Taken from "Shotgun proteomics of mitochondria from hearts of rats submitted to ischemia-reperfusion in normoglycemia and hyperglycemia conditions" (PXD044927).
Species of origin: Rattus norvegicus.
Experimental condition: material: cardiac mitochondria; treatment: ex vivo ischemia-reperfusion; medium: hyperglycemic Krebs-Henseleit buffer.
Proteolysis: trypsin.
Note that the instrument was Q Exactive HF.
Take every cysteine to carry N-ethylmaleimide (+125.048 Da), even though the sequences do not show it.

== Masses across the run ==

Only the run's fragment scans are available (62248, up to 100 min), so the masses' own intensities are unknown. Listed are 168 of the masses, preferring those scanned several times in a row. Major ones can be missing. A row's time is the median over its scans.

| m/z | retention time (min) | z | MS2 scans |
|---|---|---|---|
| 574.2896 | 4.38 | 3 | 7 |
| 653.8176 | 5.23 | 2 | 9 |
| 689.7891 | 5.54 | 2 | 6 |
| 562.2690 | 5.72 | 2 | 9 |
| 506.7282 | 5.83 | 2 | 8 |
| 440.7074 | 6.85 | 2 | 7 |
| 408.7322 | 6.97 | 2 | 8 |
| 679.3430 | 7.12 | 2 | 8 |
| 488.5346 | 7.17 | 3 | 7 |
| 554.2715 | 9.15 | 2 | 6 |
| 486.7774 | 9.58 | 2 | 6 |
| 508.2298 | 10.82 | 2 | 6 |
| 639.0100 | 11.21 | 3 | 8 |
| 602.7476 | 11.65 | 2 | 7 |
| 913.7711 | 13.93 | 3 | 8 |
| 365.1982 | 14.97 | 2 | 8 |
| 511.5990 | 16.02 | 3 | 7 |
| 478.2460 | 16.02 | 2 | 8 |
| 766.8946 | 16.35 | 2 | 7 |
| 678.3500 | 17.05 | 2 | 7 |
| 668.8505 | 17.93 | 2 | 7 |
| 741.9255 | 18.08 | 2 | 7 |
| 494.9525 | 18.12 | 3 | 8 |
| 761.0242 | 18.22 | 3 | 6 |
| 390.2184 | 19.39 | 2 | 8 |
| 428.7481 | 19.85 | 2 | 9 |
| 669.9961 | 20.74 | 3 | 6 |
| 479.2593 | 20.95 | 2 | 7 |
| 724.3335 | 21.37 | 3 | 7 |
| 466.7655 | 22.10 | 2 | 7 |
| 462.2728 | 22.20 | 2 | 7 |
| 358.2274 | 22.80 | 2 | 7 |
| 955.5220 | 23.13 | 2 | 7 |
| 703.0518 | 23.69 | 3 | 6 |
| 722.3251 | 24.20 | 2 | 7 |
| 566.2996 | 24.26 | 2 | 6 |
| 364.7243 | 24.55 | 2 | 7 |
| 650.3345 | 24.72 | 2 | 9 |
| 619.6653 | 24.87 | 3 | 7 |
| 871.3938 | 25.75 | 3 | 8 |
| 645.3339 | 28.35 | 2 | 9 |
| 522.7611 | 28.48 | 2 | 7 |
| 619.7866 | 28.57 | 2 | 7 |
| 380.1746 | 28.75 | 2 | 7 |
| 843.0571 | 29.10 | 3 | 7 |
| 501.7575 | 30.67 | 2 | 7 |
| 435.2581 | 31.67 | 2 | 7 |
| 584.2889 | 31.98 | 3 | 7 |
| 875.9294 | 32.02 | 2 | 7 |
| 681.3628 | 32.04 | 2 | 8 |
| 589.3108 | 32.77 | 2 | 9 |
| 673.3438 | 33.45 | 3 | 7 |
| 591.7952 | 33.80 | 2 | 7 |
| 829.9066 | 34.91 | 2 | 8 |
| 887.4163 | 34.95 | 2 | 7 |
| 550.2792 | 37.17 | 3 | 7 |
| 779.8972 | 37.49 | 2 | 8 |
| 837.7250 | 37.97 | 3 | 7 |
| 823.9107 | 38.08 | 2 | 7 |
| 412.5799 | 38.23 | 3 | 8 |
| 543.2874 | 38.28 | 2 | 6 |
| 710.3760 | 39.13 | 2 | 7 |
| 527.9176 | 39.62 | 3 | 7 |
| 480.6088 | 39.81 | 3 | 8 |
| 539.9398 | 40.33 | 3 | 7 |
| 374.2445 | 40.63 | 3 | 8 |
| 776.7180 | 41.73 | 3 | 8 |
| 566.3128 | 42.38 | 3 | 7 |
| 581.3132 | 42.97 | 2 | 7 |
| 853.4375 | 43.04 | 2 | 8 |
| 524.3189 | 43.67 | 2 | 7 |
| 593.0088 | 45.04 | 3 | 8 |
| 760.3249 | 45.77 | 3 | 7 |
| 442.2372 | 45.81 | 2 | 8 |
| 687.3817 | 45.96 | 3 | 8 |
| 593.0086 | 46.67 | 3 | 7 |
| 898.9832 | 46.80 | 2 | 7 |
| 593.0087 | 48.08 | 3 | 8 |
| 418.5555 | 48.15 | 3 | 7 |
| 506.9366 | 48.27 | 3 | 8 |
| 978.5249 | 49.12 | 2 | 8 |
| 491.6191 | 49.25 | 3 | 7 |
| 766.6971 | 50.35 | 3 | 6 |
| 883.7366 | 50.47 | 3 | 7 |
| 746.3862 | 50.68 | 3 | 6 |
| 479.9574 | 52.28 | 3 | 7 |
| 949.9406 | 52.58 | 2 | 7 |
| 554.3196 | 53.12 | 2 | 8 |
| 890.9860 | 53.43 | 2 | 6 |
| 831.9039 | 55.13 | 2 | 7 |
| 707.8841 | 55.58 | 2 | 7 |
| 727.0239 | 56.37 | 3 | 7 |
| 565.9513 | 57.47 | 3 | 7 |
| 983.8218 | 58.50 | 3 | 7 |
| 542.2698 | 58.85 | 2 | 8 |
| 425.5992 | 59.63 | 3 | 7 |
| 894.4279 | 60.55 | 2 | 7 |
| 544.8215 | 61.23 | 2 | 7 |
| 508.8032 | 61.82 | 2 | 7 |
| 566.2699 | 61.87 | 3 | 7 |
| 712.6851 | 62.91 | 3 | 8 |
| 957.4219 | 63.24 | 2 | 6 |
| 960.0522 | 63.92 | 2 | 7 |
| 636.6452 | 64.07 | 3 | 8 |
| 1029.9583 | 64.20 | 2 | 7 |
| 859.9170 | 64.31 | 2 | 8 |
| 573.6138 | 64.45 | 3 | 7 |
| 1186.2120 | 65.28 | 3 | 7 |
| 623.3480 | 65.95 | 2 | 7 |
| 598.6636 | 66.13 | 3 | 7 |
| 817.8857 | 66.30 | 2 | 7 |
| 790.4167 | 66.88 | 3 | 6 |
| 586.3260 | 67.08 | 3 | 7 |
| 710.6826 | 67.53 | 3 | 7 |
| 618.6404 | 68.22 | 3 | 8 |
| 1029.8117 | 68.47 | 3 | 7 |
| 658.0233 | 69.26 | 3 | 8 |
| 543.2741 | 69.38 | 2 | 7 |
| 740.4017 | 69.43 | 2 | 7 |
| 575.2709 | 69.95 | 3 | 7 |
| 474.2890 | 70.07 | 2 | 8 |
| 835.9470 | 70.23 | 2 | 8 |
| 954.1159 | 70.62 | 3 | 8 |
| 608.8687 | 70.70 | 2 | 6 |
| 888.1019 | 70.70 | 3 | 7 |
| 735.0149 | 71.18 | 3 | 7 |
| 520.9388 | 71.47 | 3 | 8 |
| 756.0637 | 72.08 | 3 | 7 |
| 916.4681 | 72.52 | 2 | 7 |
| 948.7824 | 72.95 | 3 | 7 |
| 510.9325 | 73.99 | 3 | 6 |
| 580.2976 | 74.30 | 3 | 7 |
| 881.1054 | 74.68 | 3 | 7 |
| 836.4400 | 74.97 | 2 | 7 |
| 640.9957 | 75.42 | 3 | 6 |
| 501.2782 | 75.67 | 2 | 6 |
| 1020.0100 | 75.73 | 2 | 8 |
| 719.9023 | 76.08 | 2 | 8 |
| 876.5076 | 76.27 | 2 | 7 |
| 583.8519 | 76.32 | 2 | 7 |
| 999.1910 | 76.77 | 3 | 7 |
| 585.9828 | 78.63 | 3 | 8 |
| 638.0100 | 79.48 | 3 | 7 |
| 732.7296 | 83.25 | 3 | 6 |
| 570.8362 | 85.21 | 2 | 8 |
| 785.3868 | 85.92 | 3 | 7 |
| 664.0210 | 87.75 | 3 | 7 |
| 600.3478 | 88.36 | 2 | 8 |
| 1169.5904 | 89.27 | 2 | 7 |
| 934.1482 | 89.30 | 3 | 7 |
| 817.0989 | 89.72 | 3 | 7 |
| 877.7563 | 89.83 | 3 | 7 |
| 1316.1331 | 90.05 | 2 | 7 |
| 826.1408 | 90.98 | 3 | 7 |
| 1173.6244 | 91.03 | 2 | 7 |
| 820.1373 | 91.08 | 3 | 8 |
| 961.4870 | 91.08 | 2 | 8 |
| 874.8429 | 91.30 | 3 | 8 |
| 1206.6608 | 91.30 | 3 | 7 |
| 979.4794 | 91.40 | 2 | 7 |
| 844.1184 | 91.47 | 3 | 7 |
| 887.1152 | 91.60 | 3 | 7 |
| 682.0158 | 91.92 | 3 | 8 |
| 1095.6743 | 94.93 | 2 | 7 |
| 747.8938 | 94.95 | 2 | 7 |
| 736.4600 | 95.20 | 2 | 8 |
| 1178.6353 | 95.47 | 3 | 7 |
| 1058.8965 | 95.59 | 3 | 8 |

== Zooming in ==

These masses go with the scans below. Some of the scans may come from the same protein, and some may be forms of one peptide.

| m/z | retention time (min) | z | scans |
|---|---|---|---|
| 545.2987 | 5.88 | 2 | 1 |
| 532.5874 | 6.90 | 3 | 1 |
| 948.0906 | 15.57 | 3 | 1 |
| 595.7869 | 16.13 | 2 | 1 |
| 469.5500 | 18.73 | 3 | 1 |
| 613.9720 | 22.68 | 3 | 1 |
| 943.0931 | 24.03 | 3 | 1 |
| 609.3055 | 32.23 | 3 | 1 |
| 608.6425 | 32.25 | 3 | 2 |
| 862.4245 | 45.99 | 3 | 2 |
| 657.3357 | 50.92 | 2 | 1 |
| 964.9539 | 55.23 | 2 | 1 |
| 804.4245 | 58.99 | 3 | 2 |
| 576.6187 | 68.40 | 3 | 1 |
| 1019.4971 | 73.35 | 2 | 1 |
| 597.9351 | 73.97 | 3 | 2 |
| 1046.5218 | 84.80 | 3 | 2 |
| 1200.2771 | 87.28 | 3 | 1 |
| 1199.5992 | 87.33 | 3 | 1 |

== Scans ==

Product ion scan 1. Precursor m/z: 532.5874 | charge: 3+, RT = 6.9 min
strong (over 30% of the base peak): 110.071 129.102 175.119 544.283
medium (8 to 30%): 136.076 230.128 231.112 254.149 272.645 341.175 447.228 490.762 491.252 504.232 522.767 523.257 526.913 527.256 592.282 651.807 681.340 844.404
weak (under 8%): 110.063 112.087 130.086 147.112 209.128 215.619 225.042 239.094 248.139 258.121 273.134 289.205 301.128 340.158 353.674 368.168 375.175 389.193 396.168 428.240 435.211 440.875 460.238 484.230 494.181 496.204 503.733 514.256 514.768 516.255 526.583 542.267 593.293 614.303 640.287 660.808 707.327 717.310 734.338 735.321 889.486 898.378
Explained peaks: 175.12 is y1, 447.23 is y4, 544.28 is y5, 272.65 is y5^2, 681.34 is y6, 341.18 is y6^2, 844.40 is y7, 592.28 is y10^2, 660.81 is y11^2, 440.88 is y11^3, 734.34 is y12^2, 527.26 is y5-NH3, 651.81 is y11-H2O^2, 258.12 is b2-H2O, 396.17 is b3-NH3, 735.32 is b6-NH3, 368.17 is b6-NH3^2, 898.38 is b7-NH3, 248.14 is a2, 526.58 is p-H2O^3, 526.91 is p-NH3^3, 273.13 is int. HY-CO, 301.13 is int. HY, 340.16 is int. HTT, 110.07 is H immonium, 112.09 is R-NH3 immonium, 136.08 is Y immonium
Match: QFHTTHYHPSNAR
Probability correct: 0.99
Could also be: nothing close

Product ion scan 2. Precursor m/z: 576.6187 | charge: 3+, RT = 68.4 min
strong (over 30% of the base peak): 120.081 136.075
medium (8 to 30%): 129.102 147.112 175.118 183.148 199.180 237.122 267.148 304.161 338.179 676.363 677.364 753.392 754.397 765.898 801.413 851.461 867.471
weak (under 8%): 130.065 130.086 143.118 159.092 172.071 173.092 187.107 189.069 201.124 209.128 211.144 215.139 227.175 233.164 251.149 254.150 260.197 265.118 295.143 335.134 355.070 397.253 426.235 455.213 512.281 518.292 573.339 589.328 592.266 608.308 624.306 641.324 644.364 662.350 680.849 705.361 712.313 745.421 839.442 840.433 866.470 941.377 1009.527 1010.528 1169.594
Explained peaks: 147.11 is y1, 260.20 is y2, 397.25 is y3, 512.28 is y4, 641.32 is y5, 851.46 is y7, 426.24 is y7^2, 1169.59 is y10, 295.14 is b2, 129.10 is y1-H2O, 130.09 is y1-NH3, 712.31 is b6-H2O, 267.15 is a2, 172.07 is int. GN, 183.15 is int. PL-CO, 211.14 is int. PL, 237.12 is int. TY-CO, 251.15 is int. HL, 265.12 is int. TY, 335.13 is int. YGN, 455.21 is int. PLED, 120.08 is F immonium, 136.08 is Y immonium
Match: FFTYGNFPLEDHLK
Probability correct: 0.99
Could also be: nothing close

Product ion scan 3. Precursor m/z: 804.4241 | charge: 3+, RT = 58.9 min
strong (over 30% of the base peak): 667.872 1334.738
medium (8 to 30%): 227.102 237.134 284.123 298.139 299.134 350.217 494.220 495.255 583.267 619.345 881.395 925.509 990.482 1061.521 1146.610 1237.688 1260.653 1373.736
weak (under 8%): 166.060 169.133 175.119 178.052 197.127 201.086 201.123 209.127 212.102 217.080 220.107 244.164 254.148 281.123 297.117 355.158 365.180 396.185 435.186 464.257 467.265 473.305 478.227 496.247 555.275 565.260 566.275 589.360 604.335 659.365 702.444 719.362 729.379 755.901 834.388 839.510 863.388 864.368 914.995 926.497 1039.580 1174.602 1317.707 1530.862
Explained peaks: 175.12 is y1, 589.36 is y5, 702.44 is y6, 839.51 is y7, 1039.58 is y9, 1237.69 is y11, 619.35 is y11^2, 1334.74 is y12, 667.87 is y12^2, 1530.86 is y14, 915.00 is y17^2, 583.27 is b6, 881.40 is b9, 1317.71 is y12-NH3, 659.37 is y12-NH3^2, 365.18 is b4-H2O, 494.22 is b5-H2O, 565.26 is b6-H2O, 863.39 is b9-H2O, 864.37 is b9-NH3, 201.12 is a2, 555.28 is a6, 169.13 is int. PV-CO, 197.13 is int. PV, 201.09 is int. EA, 212.10 is int. NP, 227.10 is int. PE, 254.15 is int. VGP, 281.12 is int. PSN-H2O, 284.12 is int. GPE, 298.14 is int. PEA, 299.13 is int. PSN, 355.16 is int. GPEA, 396.19 is int. PSNP, 495.26 is int. PSNPV
Match: EVGPEAPSNPVPPTAEHLSLTIR
Probability correct: 0.90
Could also be: nothing close

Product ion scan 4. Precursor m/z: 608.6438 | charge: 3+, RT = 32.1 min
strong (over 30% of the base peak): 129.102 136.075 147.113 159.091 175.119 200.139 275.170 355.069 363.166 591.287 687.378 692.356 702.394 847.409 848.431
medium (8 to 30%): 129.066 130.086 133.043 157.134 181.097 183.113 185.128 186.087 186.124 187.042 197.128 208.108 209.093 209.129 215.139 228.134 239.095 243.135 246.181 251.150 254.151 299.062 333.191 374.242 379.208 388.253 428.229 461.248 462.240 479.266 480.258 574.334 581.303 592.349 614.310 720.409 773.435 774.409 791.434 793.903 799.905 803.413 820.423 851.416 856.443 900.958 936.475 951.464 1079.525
Explained peaks: 175.12 is y1, 692.36 is y6, 820.42 is y7, 951.46 is y8, 1079.53 is y9, 799.91 is y14^2, 848.43 is y15^2, 208.11 is b2-H2O, 209.09 is b2-NH3, 614.31 is b6-H2O, 856.44 is b8-NH3, 428.23 is b8-H2O^2
Match: QPPATHIQMQTSELSR
Probability correct: 0.90
Could also be: nothing close

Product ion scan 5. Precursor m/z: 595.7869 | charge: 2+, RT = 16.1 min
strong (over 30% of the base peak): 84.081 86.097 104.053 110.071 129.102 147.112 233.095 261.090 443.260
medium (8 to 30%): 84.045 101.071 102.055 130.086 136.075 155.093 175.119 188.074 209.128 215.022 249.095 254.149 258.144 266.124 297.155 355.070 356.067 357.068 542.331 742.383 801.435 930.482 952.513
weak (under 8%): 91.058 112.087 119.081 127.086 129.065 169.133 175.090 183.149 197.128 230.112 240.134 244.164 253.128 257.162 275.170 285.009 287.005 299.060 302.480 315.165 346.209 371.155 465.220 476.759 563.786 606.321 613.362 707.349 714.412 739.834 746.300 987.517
Explained peaks: 147.11 is y1, 275.17 is y2, 346.21 is y3, 443.26 is y4, 542.33 is y5, 613.36 is y6, 714.41 is y7, 801.44 is y8, 930.48 is y9, 261.09 is b2, 129.10 is y1-H2O, 130.09 is y1-NH3, 257.16 is y2-H2O, 258.14 is y2-NH3, 233.10 is a2, 297.16 is int. PAQ, 84.05 is E-H2O immonium, 84.08 is K-NH3 immonium, 101.07 is Q immonium, 102.06 is E immonium, 104.05 is M immonium
Match: MEESTAVPAQK
Probability correct: 0.90
Could also be: nothing close
Probable co-eluting peptide: GQHAAEIQPLAQSHATK (3+, m/z 596.31): 465.22 is b5, 707.35 is b7, 742.38 is y7, 952.51 is y9

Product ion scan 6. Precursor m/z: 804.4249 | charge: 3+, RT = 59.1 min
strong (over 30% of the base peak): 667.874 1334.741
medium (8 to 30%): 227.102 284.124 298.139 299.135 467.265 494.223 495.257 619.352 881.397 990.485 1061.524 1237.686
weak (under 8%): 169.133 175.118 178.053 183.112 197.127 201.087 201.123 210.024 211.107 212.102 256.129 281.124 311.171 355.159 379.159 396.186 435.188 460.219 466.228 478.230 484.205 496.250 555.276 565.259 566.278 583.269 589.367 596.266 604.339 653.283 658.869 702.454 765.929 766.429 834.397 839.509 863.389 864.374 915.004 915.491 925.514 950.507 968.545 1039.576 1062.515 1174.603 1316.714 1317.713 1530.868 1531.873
Same precursor as scan 3 and at about the same time. The peaks in common include scan 3's y7, y9, y11, y11^2, y12, y12^2, y14 and y17^2.
Explained peaks: 175.12 is y1, 589.37 is y5, 702.45 is y6, 839.51 is y7, 968.55 is y8, 1039.58 is y9, 1237.69 is y11, 619.35 is y11^2, 1334.74 is y12, 667.87 is y12^2, 1530.87 is y14, 765.93 is y14^2, 915.00 is y17^2, 950.51 is y18^2, 583.27 is b6, 881.40 is b9, 1062.52 is b21^2, 1316.71 is y12-H2O, 1317.71 is y12-NH3, 658.87 is y12-H2O^2, 211.11 is b2-H2O, 494.22 is b5-H2O, 565.26 is b6-H2O, 863.39 is b9-H2O, 864.37 is b9-NH3, 201.12 is a2, 555.28 is a6, 169.13 is int. PV-CO, 197.13 is int. PV, 201.09 is int. EA, 212.10 is int. NP, 227.10 is int. PE, 256.13 is int. APS, 281.12 is int. PSN-H2O, 284.12 is int. GPE, 298.14 is int. PEA, 299.14 is int. PSN, 311.17 is int. NPV, 355.16 is int. GPEA, 396.19 is int. PSNP, 495.26 is int. PSNPV, 596.27 is int. PEAPSN, 766.43 is y14^2 13C, 1531.87 is y14 13C
Match: EVGPEAPSNPVPPTAEHLSLTIR
Probability correct: 0.99
Could also be: nothing close

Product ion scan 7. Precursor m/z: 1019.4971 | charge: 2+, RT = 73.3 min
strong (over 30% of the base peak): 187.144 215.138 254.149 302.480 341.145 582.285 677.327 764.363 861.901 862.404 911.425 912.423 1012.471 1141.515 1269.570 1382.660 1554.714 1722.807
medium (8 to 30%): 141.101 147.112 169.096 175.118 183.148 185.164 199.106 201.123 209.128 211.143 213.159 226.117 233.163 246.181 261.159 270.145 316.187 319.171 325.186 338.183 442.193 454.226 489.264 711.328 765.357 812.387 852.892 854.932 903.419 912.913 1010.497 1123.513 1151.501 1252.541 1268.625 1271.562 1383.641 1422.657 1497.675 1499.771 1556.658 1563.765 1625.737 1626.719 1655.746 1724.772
Explained peaks: 147.11 is y1, 246.18 is y2, 489.26 is y4, 677.33 is y6, 764.36 is y7, 911.43 is y8, 1012.47 is y9, 1141.52 is y10, 1269.57 is y11, 1382.66 is y12, 1497.68 is y13, 1554.71 is y14, 1625.74 is y15, 1722.81 is y16, 861.90 is y16^2, 912.42 is y17^2, 215.14 is b2, 316.19 is b3, 1123.51 is y10-H2O, 1252.54 is y11-NH3, 852.89 is y16-H2O^2, 903.42 is y17-H2O^2, 187.14 is a2, 1010.50 is p-H2O^2, 141.10 is int. PA-CO, 169.10 is int. PA, 199.11 is int. TP, 226.12 is int. PAG, 270.15 is int. TPA, 341.15 is int. PAGD, 454.23 is int. PAGDL, 582.29 is int. PAGDLQ, 862.40 is y16^2 13C
Match: TLTPAGDLQETFSGMDQVK
Probability correct: 0.99
Could also be: nothing close

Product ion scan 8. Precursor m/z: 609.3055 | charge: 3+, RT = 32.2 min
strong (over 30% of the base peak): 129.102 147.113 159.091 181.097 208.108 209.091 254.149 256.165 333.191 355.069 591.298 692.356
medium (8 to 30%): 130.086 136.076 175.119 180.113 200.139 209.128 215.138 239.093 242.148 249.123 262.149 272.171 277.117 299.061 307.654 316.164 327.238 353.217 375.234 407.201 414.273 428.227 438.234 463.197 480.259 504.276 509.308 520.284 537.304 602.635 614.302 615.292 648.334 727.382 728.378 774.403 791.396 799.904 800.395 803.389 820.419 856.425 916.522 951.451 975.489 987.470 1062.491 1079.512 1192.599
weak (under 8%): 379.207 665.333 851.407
Explained peaks: 175.12 is y1, 262.15 is y2, 375.23 is y3, 504.28 is y4, 692.36 is y6, 820.42 is y7, 951.45 is y8, 1079.51 is y9, 1192.60 is y10, 665.33 is y11^2, 799.90 is y14^2, 803.39 is y7-NH3, 1062.49 is y9-NH3, 791.40 is y14-NH3^2, 208.11 is b2-H2O, 209.09 is b2-NH3, 614.30 is b6-H2O, 615.29 is b6-NH3, 307.65 is b6-H2O^2, 727.38 is b7-H2O, 728.38 is b7-NH3, 856.43 is b8-NH3, 428.23 is b8-H2O^2, 987.47 is b9-NH3, 602.64 is p-H2O^3, 242.15 is int. IQ, 379.21 is int. HIQ, 407.20 is int. PATH, 480.26 is int. THIQ, 520.28 is int. PATHI
Match: QPPATHIQMQTSELSR selected as M+2
Probability correct: 0.98
Could also be: nothing close

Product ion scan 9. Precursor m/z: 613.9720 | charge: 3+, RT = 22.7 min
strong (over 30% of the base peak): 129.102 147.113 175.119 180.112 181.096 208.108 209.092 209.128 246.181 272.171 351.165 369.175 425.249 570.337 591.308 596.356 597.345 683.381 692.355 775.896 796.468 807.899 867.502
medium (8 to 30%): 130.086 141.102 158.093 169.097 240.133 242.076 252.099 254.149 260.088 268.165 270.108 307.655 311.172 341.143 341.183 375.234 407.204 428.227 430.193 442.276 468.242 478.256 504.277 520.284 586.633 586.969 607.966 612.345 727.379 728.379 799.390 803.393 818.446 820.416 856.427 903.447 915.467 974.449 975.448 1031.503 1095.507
Compared with scan 4, this peptide measures about 15.98 Da heavier. Recurring here: scan 4's y1, y6 and y7. Moved by the same mass, divided by the ion's charge: that scan's y9 to 1095.51, y14^2 to 807.90, y15^2 to 856.43.
Explained peaks: 175.12 is y1, 375.23 is y3, 504.28 is y4, 591.31 is y5, 692.36 is y6, 820.42 is y7, 1095.51 is y9, 807.90 is y14^2, 856.43 is y15^2, 158.09 is y1-NH3, 803.39 is y7-NH3, 903.45 is y8-CH4SO, 1031.50 is y9-CH4SO, 775.90 is y14-CH4SO^2, 799.39 is y14-NH3^2, 208.11 is b2-H2O, 209.09 is b2-NH3, 307.66 is b6-H2O^2, 428.23 is b8-H2O^2, 607.97 is p-H2O^3, 407.20 is int. PATH, 520.28 is int. PATHI
Match: QPPATHIQM[Oxidation]QTSELSR
Probability correct: 0.99
Could also be: nothing close

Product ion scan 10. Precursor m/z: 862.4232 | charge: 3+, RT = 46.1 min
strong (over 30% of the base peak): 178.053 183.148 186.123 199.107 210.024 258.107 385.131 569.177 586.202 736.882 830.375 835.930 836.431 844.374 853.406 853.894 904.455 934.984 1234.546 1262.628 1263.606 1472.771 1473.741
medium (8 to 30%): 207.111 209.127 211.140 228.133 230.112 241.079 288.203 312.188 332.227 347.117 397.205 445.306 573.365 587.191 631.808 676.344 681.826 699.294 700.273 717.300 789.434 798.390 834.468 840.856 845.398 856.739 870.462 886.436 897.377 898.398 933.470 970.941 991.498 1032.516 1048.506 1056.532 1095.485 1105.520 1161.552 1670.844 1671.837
Explained peaks: 332.23 is y3, 445.31 is y4, 573.37 is y5, 789.43 is y7, 904.46 is y8, 1032.52 is y9, 1161.55 is y10, 1262.63 is y11, 631.81 is y11^2, 1472.77 is y13, 736.88 is y13^2, 1670.84 is y15, 835.93 is y15^2, 886.44 is y16^2, 934.98 is y17^2, 991.50 is y18^2, 258.11 is b2, 717.30 is b7, 241.08 is b2-NH3, 385.13 is b4-NH3, 586.20 is b6-H2O, 587.19 is b6-NH3, 699.29 is b7-H2O, 700.27 is b7-NH3, 897.38 is b9-H2O, 1095.49 is b11-H2O, 230.11 is a2, 856.74 is p-NH3^3, 186.12 is int. GK, 199.11 is int. PT, 312.19 is int. LPT, 347.12 is int. SGSD, 397.21 is int. PTPT, 836.43 is y15^2 13C, 1671.84 is y15 13C
Match: QESGSDLPTPTPITEQDTDQIGKK
Probability correct: 0.99
Could also be: nothing close

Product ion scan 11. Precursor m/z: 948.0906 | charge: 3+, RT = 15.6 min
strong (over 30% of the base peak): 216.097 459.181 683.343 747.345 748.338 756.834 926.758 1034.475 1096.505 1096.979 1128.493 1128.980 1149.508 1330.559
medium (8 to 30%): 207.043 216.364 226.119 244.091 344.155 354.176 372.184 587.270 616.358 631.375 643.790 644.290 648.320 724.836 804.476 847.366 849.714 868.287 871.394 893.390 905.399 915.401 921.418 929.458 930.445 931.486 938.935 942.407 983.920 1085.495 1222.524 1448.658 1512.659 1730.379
Explained peaks: 747.35 is y6, 1034.48 is y9, 1149.51 is y10, 643.79 is y11^2, 1512.66 is y13, 756.83 is y13^2, 871.39 is y16^2, 1128.49 is y21^2, 216.10 is b2, 344.16 is b3, 459.18 is b4, 587.27 is b5, 1330.56 is b13, 847.37 is b16^2, 1096.98 is b21^2, 683.34 is y6-CH4SO, 929.46 is y8-H2O, 930.45 is y8-NH3, 1448.66 is y13-CH4SO, 724.84 is y13-CH4SO^2, 748.34 is y13-NH3^2, 942.41 is p-NH3^3, 244.09 is int. QD, 372.18 is int. QDK, 644.29 is y11^2 13C
Match: SQQDKPQSDSTGAPEHDSSIPEQM[Oxidation]AR
Probability correct: 0.90
Could also be: nothing close

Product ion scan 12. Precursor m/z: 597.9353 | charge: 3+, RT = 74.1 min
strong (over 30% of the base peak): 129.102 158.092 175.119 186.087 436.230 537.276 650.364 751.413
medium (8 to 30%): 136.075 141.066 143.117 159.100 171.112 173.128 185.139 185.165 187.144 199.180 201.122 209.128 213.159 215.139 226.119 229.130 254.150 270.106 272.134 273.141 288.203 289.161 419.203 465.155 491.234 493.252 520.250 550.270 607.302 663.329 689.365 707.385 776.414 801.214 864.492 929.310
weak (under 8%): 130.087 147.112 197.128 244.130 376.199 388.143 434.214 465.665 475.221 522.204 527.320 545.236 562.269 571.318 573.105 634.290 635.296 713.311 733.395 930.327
Explained peaks: none
Match: unassigned

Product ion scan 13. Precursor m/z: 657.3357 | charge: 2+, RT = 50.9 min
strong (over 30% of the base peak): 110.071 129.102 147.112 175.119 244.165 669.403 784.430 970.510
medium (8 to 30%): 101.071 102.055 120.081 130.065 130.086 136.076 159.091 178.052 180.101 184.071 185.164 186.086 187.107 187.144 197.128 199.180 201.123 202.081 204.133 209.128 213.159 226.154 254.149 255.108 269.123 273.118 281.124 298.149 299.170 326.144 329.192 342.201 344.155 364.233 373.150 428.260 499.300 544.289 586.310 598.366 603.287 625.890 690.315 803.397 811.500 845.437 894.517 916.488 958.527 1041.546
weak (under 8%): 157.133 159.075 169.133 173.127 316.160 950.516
Explained peaks: 175.12 is y1, 329.19 is y3, 428.26 is y4, 499.30 is y5, 598.37 is y6, 669.40 is y7, 784.43 is y8, 970.51 is y9, 1041.55 is y10, 202.08 is b3, 273.12 is b4, 344.16 is b5, 184.07 is b3-H2O, 255.11 is b4-H2O, 326.14 is b5-H2O, 316.16 is a5, 254.15 is int. VGP, 373.15 is int. AWD, 159.09 is W immonium
Match: GGSAAWDAVAVGPR
Probability correct: 0.99
Could also be: nothing close

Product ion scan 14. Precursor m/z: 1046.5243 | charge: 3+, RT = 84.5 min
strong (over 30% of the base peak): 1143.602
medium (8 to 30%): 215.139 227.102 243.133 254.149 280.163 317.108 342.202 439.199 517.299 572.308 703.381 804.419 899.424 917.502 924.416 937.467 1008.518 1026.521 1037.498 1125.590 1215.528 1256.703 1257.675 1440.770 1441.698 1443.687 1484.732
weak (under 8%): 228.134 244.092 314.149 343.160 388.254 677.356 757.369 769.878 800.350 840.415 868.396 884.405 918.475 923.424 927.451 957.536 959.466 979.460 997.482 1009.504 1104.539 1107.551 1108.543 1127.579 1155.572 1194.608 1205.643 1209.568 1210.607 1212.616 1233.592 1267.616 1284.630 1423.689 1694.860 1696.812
Explained peaks: 388.25 is y3, 517.30 is y4, 703.38 is y5, 804.42 is y6, 917.50 is y7, 1143.60 is y9, 572.31 is y9^2, 1256.70 is y10, 1484.73 is y11, 1694.86 is y13, 677.36 is b6, 840.42 is b7, 927.45 is b8, 1026.52 is b9, 1125.59 is b10, 1212.62 is b11, 1441.70 is b14, 769.88 is b15^2, 997.48 is y17-NH3^2, 1008.52 is b9-H2O, 1194.61 is b11-H2O, 1423.69 is b14-H2O, 215.14 is int. LT, 227.10 is int. PE, 243.13 is int. EL, 317.11 is int. SGGD, 439.20 is int. PLC
Match: LLPDHTYSVVSGGDPLCIPELTWEQLK selected as M+2
Probability correct: 0.99
Could also be: nothing close

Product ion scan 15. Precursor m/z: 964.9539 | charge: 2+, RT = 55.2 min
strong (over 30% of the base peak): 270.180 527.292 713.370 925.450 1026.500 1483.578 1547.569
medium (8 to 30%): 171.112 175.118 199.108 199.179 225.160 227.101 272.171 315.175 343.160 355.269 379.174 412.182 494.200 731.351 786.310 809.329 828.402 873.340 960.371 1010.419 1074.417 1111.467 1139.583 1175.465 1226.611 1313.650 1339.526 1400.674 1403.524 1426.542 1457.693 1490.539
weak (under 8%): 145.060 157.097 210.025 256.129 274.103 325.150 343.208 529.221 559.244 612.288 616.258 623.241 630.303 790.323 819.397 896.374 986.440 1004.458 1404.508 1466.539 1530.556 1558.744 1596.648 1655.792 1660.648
Explained peaks: 175.12 is y1, 272.17 is y2, 343.21 is y3, 527.29 is y5, 713.37 is y6, 828.40 is y7, 925.45 is y8, 1026.50 is y9, 1139.58 is y10, 1226.61 is y11, 1313.65 is y12, 1400.67 is y13, 1457.69 is y14, 1558.74 is y15, 1655.79 is y16, 145.06 is b2, 274.10 is b3, 529.22 is b6, 616.26 is b7, 790.32 is b9, 1004.46 is b11, 819.40 is y16-H2O^2, 986.44 is b11-H2O, 171.11 is int. PT-CO, 199.11 is int. PT, 227.10 is int. EP, 256.13 is int. PTG, 343.16 is int. PTGS
Match: SGEPTGSSSLTPDWPSAPR
Probability correct: 0.99
Could also be: nothing close
Probable co-eluting peptide: VGLIGSCTNSSYEDM[Oxidation]GR (2+, m/z 965.41): 157.10 is b2, 270.18 is b3, 379.17 is y3, 494.20 is y4, 623.24 is y5, 786.31 is y6, 873.34 is y7, 960.37 is y8, 1074.42 is y9, 1175.47 is y10, 1403.52 is y11, 1490.54 is y12, 1547.57 is y13, 1660.65 is y14

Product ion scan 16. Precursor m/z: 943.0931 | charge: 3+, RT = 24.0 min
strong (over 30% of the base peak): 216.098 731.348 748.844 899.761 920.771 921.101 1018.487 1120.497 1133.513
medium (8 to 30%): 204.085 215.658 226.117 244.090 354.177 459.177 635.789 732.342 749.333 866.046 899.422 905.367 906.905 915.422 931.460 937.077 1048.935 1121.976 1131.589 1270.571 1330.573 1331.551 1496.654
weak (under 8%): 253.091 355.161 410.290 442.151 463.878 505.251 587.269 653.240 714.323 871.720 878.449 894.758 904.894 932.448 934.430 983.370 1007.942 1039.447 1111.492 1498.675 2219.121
Explained peaks: 505.25 is y4, 731.35 is y6, 931.46 is y8, 1018.49 is y9, 1133.51 is y10, 1270.57 is y11, 635.79 is y11^2, 1496.65 is y13, 748.84 is y13^2, 906.91 is y17^2, 1007.94 is y19^2, 1120.50 is y21^2, 216.10 is b2, 459.18 is b4, 587.27 is b5, 899.42 is b8, 1330.57 is b13, 714.32 is b14^2, 904.89 is b17^2, 1111.49 is y21-H2O^2, 442.15 is b4-NH3, 1039.45 is b20-H2O^2, 937.08 is p-NH3^3, 226.12 is int. PQ, 244.09 is int. QD, 253.09 is int. HD, 355.16 is int. PEQ
Match: SQQDKPQSDSTGAPEHDSSIPEQMAR selected as M+1
Probability correct: 0.99
Could also be: nothing close

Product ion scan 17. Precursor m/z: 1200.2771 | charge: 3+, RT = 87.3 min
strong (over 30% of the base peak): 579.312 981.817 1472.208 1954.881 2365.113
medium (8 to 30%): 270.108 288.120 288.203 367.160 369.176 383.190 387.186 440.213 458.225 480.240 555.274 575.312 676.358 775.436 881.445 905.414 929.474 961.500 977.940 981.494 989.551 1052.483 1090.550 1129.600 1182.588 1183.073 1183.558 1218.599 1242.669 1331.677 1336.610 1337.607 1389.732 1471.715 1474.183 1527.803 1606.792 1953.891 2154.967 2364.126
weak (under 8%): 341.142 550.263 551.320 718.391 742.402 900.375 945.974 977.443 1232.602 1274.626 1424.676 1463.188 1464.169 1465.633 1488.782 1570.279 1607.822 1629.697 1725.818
Explained peaks: 550.26 is y5, 905.41 is y8, 1052.48 is y9, 1336.61 is y11, 1465.63 is y12, 1953.89 is y16, 977.44 is y16^2, 2364.13 is y20, 1182.59 is y20^2, 1471.72 is y26^2, 288.12 is b3, 387.19 is b4, 458.23 is b5, 555.27 is b6, 1463.19 is y26-NH3^2, 270.11 is b3-H2O, 369.18 is b4-H2O, 440.21 is b5-H2O, 367.16 is int. PPGD, 383.19 is int. PGDL, 579.31 is int. PPGDLV, 977.94 is y16^2 13C, 1337.61 is y11 13C, 1472.21 is y26^2 13C, 1954.88 is y16 13C, 2365.11 is y20 13C
Match: ADTVAPVPPGDLVPISIPEVYEHFFPEEGFGNR selected as M+3
Probability correct: 0.90
Could also be: nothing close

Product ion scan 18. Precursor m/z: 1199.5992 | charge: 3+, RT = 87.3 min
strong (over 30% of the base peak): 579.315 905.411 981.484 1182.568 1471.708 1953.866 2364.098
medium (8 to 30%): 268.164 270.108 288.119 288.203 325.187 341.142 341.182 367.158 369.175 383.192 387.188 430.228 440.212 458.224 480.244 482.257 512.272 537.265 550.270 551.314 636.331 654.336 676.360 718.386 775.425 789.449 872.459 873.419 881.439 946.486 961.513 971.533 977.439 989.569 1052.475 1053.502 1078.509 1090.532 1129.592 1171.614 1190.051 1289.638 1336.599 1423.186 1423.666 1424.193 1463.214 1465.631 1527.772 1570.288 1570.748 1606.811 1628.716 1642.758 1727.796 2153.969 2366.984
Explained peaks: 550.27 is y5, 905.41 is y8, 1052.48 is y9, 1336.60 is y11, 1465.63 is y12, 1628.72 is y13, 1727.80 is y14, 1953.87 is y16, 977.44 is y16^2, 2153.97 is y18, 2364.10 is y20, 1182.57 is y20^2, 1423.19 is y25^2, 1471.71 is y26^2, 288.12 is b3, 387.19 is b4, 458.22 is b5, 654.34 is b7, 1463.21 is y26-NH3^2, 270.11 is b3-H2O, 369.18 is b4-H2O, 440.21 is b5-H2O, 537.27 is b6-H2O, 636.33 is b7-H2O, 430.23 is a5, 268.16 is int. VAP, 367.16 is int. PPGD, 383.19 is int. PGDL, 480.24 is int. PPGDL, 482.26 is int. PGDLV, 579.32 is int. PPGDLV
Match: ADTVAPVPPGDLVPISIPEVYEHFFPEEGFGNR selected as M+1
Probability correct: 0.90
Could also be: nothing close

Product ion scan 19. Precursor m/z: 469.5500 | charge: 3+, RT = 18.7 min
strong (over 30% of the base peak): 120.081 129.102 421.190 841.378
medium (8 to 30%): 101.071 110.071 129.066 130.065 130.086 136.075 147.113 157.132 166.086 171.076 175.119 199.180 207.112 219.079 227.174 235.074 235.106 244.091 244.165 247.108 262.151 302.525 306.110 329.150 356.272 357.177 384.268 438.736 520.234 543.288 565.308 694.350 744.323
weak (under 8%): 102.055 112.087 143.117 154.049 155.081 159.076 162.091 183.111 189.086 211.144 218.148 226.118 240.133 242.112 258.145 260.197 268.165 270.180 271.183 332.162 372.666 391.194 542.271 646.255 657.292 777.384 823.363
Explained peaks: 175.12 is y1, 262.15 is y2, 391.19 is y3, 520.23 is y4, 657.29 is y5, 329.15 is y5^2, 744.32 is y6, 372.67 is y6^2, 841.38 is y7, 421.19 is y7^2, 235.11 is b2, 823.36 is y7-H2O, 207.11 is a2, 306.11 is int. SM[Oxidation]A, 332.16 is int. M[Oxidation]AI, 102.06 is E immonium, 110.07 is H immonium, 112.09 is R-NH3 immonium, 120.08 is F immonium
Match: FSM[Oxidation]AIPSHEESR
Probability correct: 0.99
Could also be: nothing close

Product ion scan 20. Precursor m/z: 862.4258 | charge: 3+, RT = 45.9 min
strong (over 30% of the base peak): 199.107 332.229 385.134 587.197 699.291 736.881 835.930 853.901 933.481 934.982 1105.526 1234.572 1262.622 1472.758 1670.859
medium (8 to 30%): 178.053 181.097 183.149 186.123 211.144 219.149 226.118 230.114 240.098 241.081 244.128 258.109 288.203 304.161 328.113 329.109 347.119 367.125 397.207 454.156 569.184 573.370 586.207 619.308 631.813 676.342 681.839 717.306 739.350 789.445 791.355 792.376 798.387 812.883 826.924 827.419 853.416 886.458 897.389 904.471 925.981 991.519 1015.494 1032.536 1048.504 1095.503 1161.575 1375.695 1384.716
Same precursor as scan 10 and at about the same time. The peaks in common include scan 10's y11, y11^2, y13, y13^2, y15, y15^2, y17^2 and y18^2.
Explained peaks: 332.23 is y3, 573.37 is y5, 789.45 is y7, 904.47 is y8, 1032.54 is y9, 1161.58 is y10, 1262.62 is y11, 631.81 is y11^2, 1375.70 is y12, 1472.76 is y13, 736.88 is y13^2, 1670.86 is y15, 835.93 is y15^2, 886.46 is y16^2, 934.98 is y17^2, 991.52 is y18^2, 258.11 is b2, 717.31 is b7, 1015.49 is y9-NH3, 826.92 is y15-H2O^2, 827.42 is y15-NH3^2, 925.98 is y17-H2O^2, 240.10 is b2-H2O, 241.08 is b2-NH3, 328.11 is b3-NH3, 385.13 is b4-NH3, 586.21 is b6-H2O, 587.20 is b6-NH3, 699.29 is b7-H2O, 897.39 is b9-H2O, 1095.50 is b11-H2O, 230.11 is a2, 181.10 is int. PT-H2O, 183.15 is int. LP-CO, 186.12 is int. GK, 199.11 is int. PT, 211.14 is int. LP, 347.12 is int. SGSD, 397.21 is int. PTPT
Match: QESGSDLPTPTPITEQDTDQIGKK
Probability correct: 0.99
Could also be: nothing close

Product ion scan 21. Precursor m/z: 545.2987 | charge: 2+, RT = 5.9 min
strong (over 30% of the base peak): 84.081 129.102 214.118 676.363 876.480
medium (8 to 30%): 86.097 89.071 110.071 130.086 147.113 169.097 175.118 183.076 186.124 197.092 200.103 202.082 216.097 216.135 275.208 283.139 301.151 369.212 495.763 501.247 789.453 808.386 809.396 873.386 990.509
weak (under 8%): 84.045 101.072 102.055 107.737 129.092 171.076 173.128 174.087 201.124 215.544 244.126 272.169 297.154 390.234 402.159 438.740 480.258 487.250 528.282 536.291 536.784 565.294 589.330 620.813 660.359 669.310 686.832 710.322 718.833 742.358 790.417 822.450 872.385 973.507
Explained peaks: 147.11 is y1, 275.21 is y2, 390.23 is y3, 589.33 is y5, 676.36 is y6, 789.45 is y7, 876.48 is y8, 438.74 is y8^2, 990.51 is y9, 495.76 is y9^2, 214.12 is b2, 301.15 is b3, 129.10 is y1-H2O, 130.09 is y1-NH3, 973.51 is y9-NH3, 487.25 is y9-NH3^2, 197.09 is b2-NH3, 283.14 is b3-H2O, 186.12 is a2, 536.29 is p-H2O^2, 536.78 is p-NH3^2, 173.13 is int. SL-CO, 174.09 is int. NS-CO, 200.10 is int. QA, 201.12 is int. SL, 202.08 is int. NS, 216.10 is int. SQ, 402.16 is int. SQAD, 84.05 is Q-NH3 immonium, 84.08 is K-NH3 immonium, 86.10 is L/I immonium, 101.07 is Q immonium
Match: VNSLSQADKK
Probability correct: 0.99
Could also be: nothing close

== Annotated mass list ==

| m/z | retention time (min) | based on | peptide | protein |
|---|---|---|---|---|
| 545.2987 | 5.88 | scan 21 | VNSLSQADKK | Pitrm1 |
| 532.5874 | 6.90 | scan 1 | QFHTTHYHPSNAR | Pitrm1 |
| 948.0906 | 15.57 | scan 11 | SQQDKPQSDSTGAPEHDSSIPEQM[Oxidation]AR | Perm1 |
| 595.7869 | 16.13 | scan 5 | MEESTAVPAQK | Pitrm1 |
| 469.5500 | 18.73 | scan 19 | FSM[Oxidation]AIPSHEESR | Perm1 |
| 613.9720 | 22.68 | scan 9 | QPPATHIQM[Oxidation]QTSELSR | Perm1 |
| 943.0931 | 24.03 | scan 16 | SQQDKPQSDSTGAPEHDSSIPEQMAR selected as M+1 | Perm1 |
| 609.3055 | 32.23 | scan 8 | QPPATHIQMQTSELSR selected as M+2 | Perm1 |
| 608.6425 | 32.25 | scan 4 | QPPATHIQMQTSELSR | Perm1 |
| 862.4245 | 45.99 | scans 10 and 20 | QESGSDLPTPTPITEQDTDQIGKK | Perm1 |
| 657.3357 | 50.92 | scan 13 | GGSAAWDAVAVGPR | Perm1 |
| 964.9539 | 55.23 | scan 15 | SGEPTGSSSLTPDWPSAPR | Perm1 |
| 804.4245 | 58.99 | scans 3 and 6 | EVGPEAPSNPVPPTAEHLSLTIR | Perm1 |
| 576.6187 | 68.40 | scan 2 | FFTYGNFPLEDHLK | Pitrm1 |
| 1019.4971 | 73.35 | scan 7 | TLTPAGDLQETFSGMDQVK | Pitrm1 |
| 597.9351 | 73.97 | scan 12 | not assigned | - |
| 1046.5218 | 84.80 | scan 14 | LLPDHTYSVVSGGDPLCIPELTWEQLK selected as M+2 | Pitrm1 |
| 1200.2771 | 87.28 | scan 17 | ADTVAPVPPGDLVPISIPEVYEHFFPEEGFGNR selected as M+3 | Perm1 |
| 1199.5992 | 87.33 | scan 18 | ADTVAPVPPGDLVPISIPEVYEHFFPEEGFGNR selected as M+1 | Perm1 |

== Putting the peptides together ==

- Scans 1, 2, 5, 7, 14 and 21: 6 peptides of Presequence protease, mitochondrial (Pitrm1, A0A0G2K6D5). These scans cover residues 224-277, 290-300, 525-534 and 728-746 of its 1035 residues.
- Scans 3, 4, 6, 8, 9, 10, 11, 13, 15, 16, 17, 18, 19 and 20: 8 peptides of Similar to RIKEN cDNA 2310042D19 (Perm1, A6IUW7). These scans cover residues 229-278, 491-521, 528-541 and 636-707 of its 788 residues.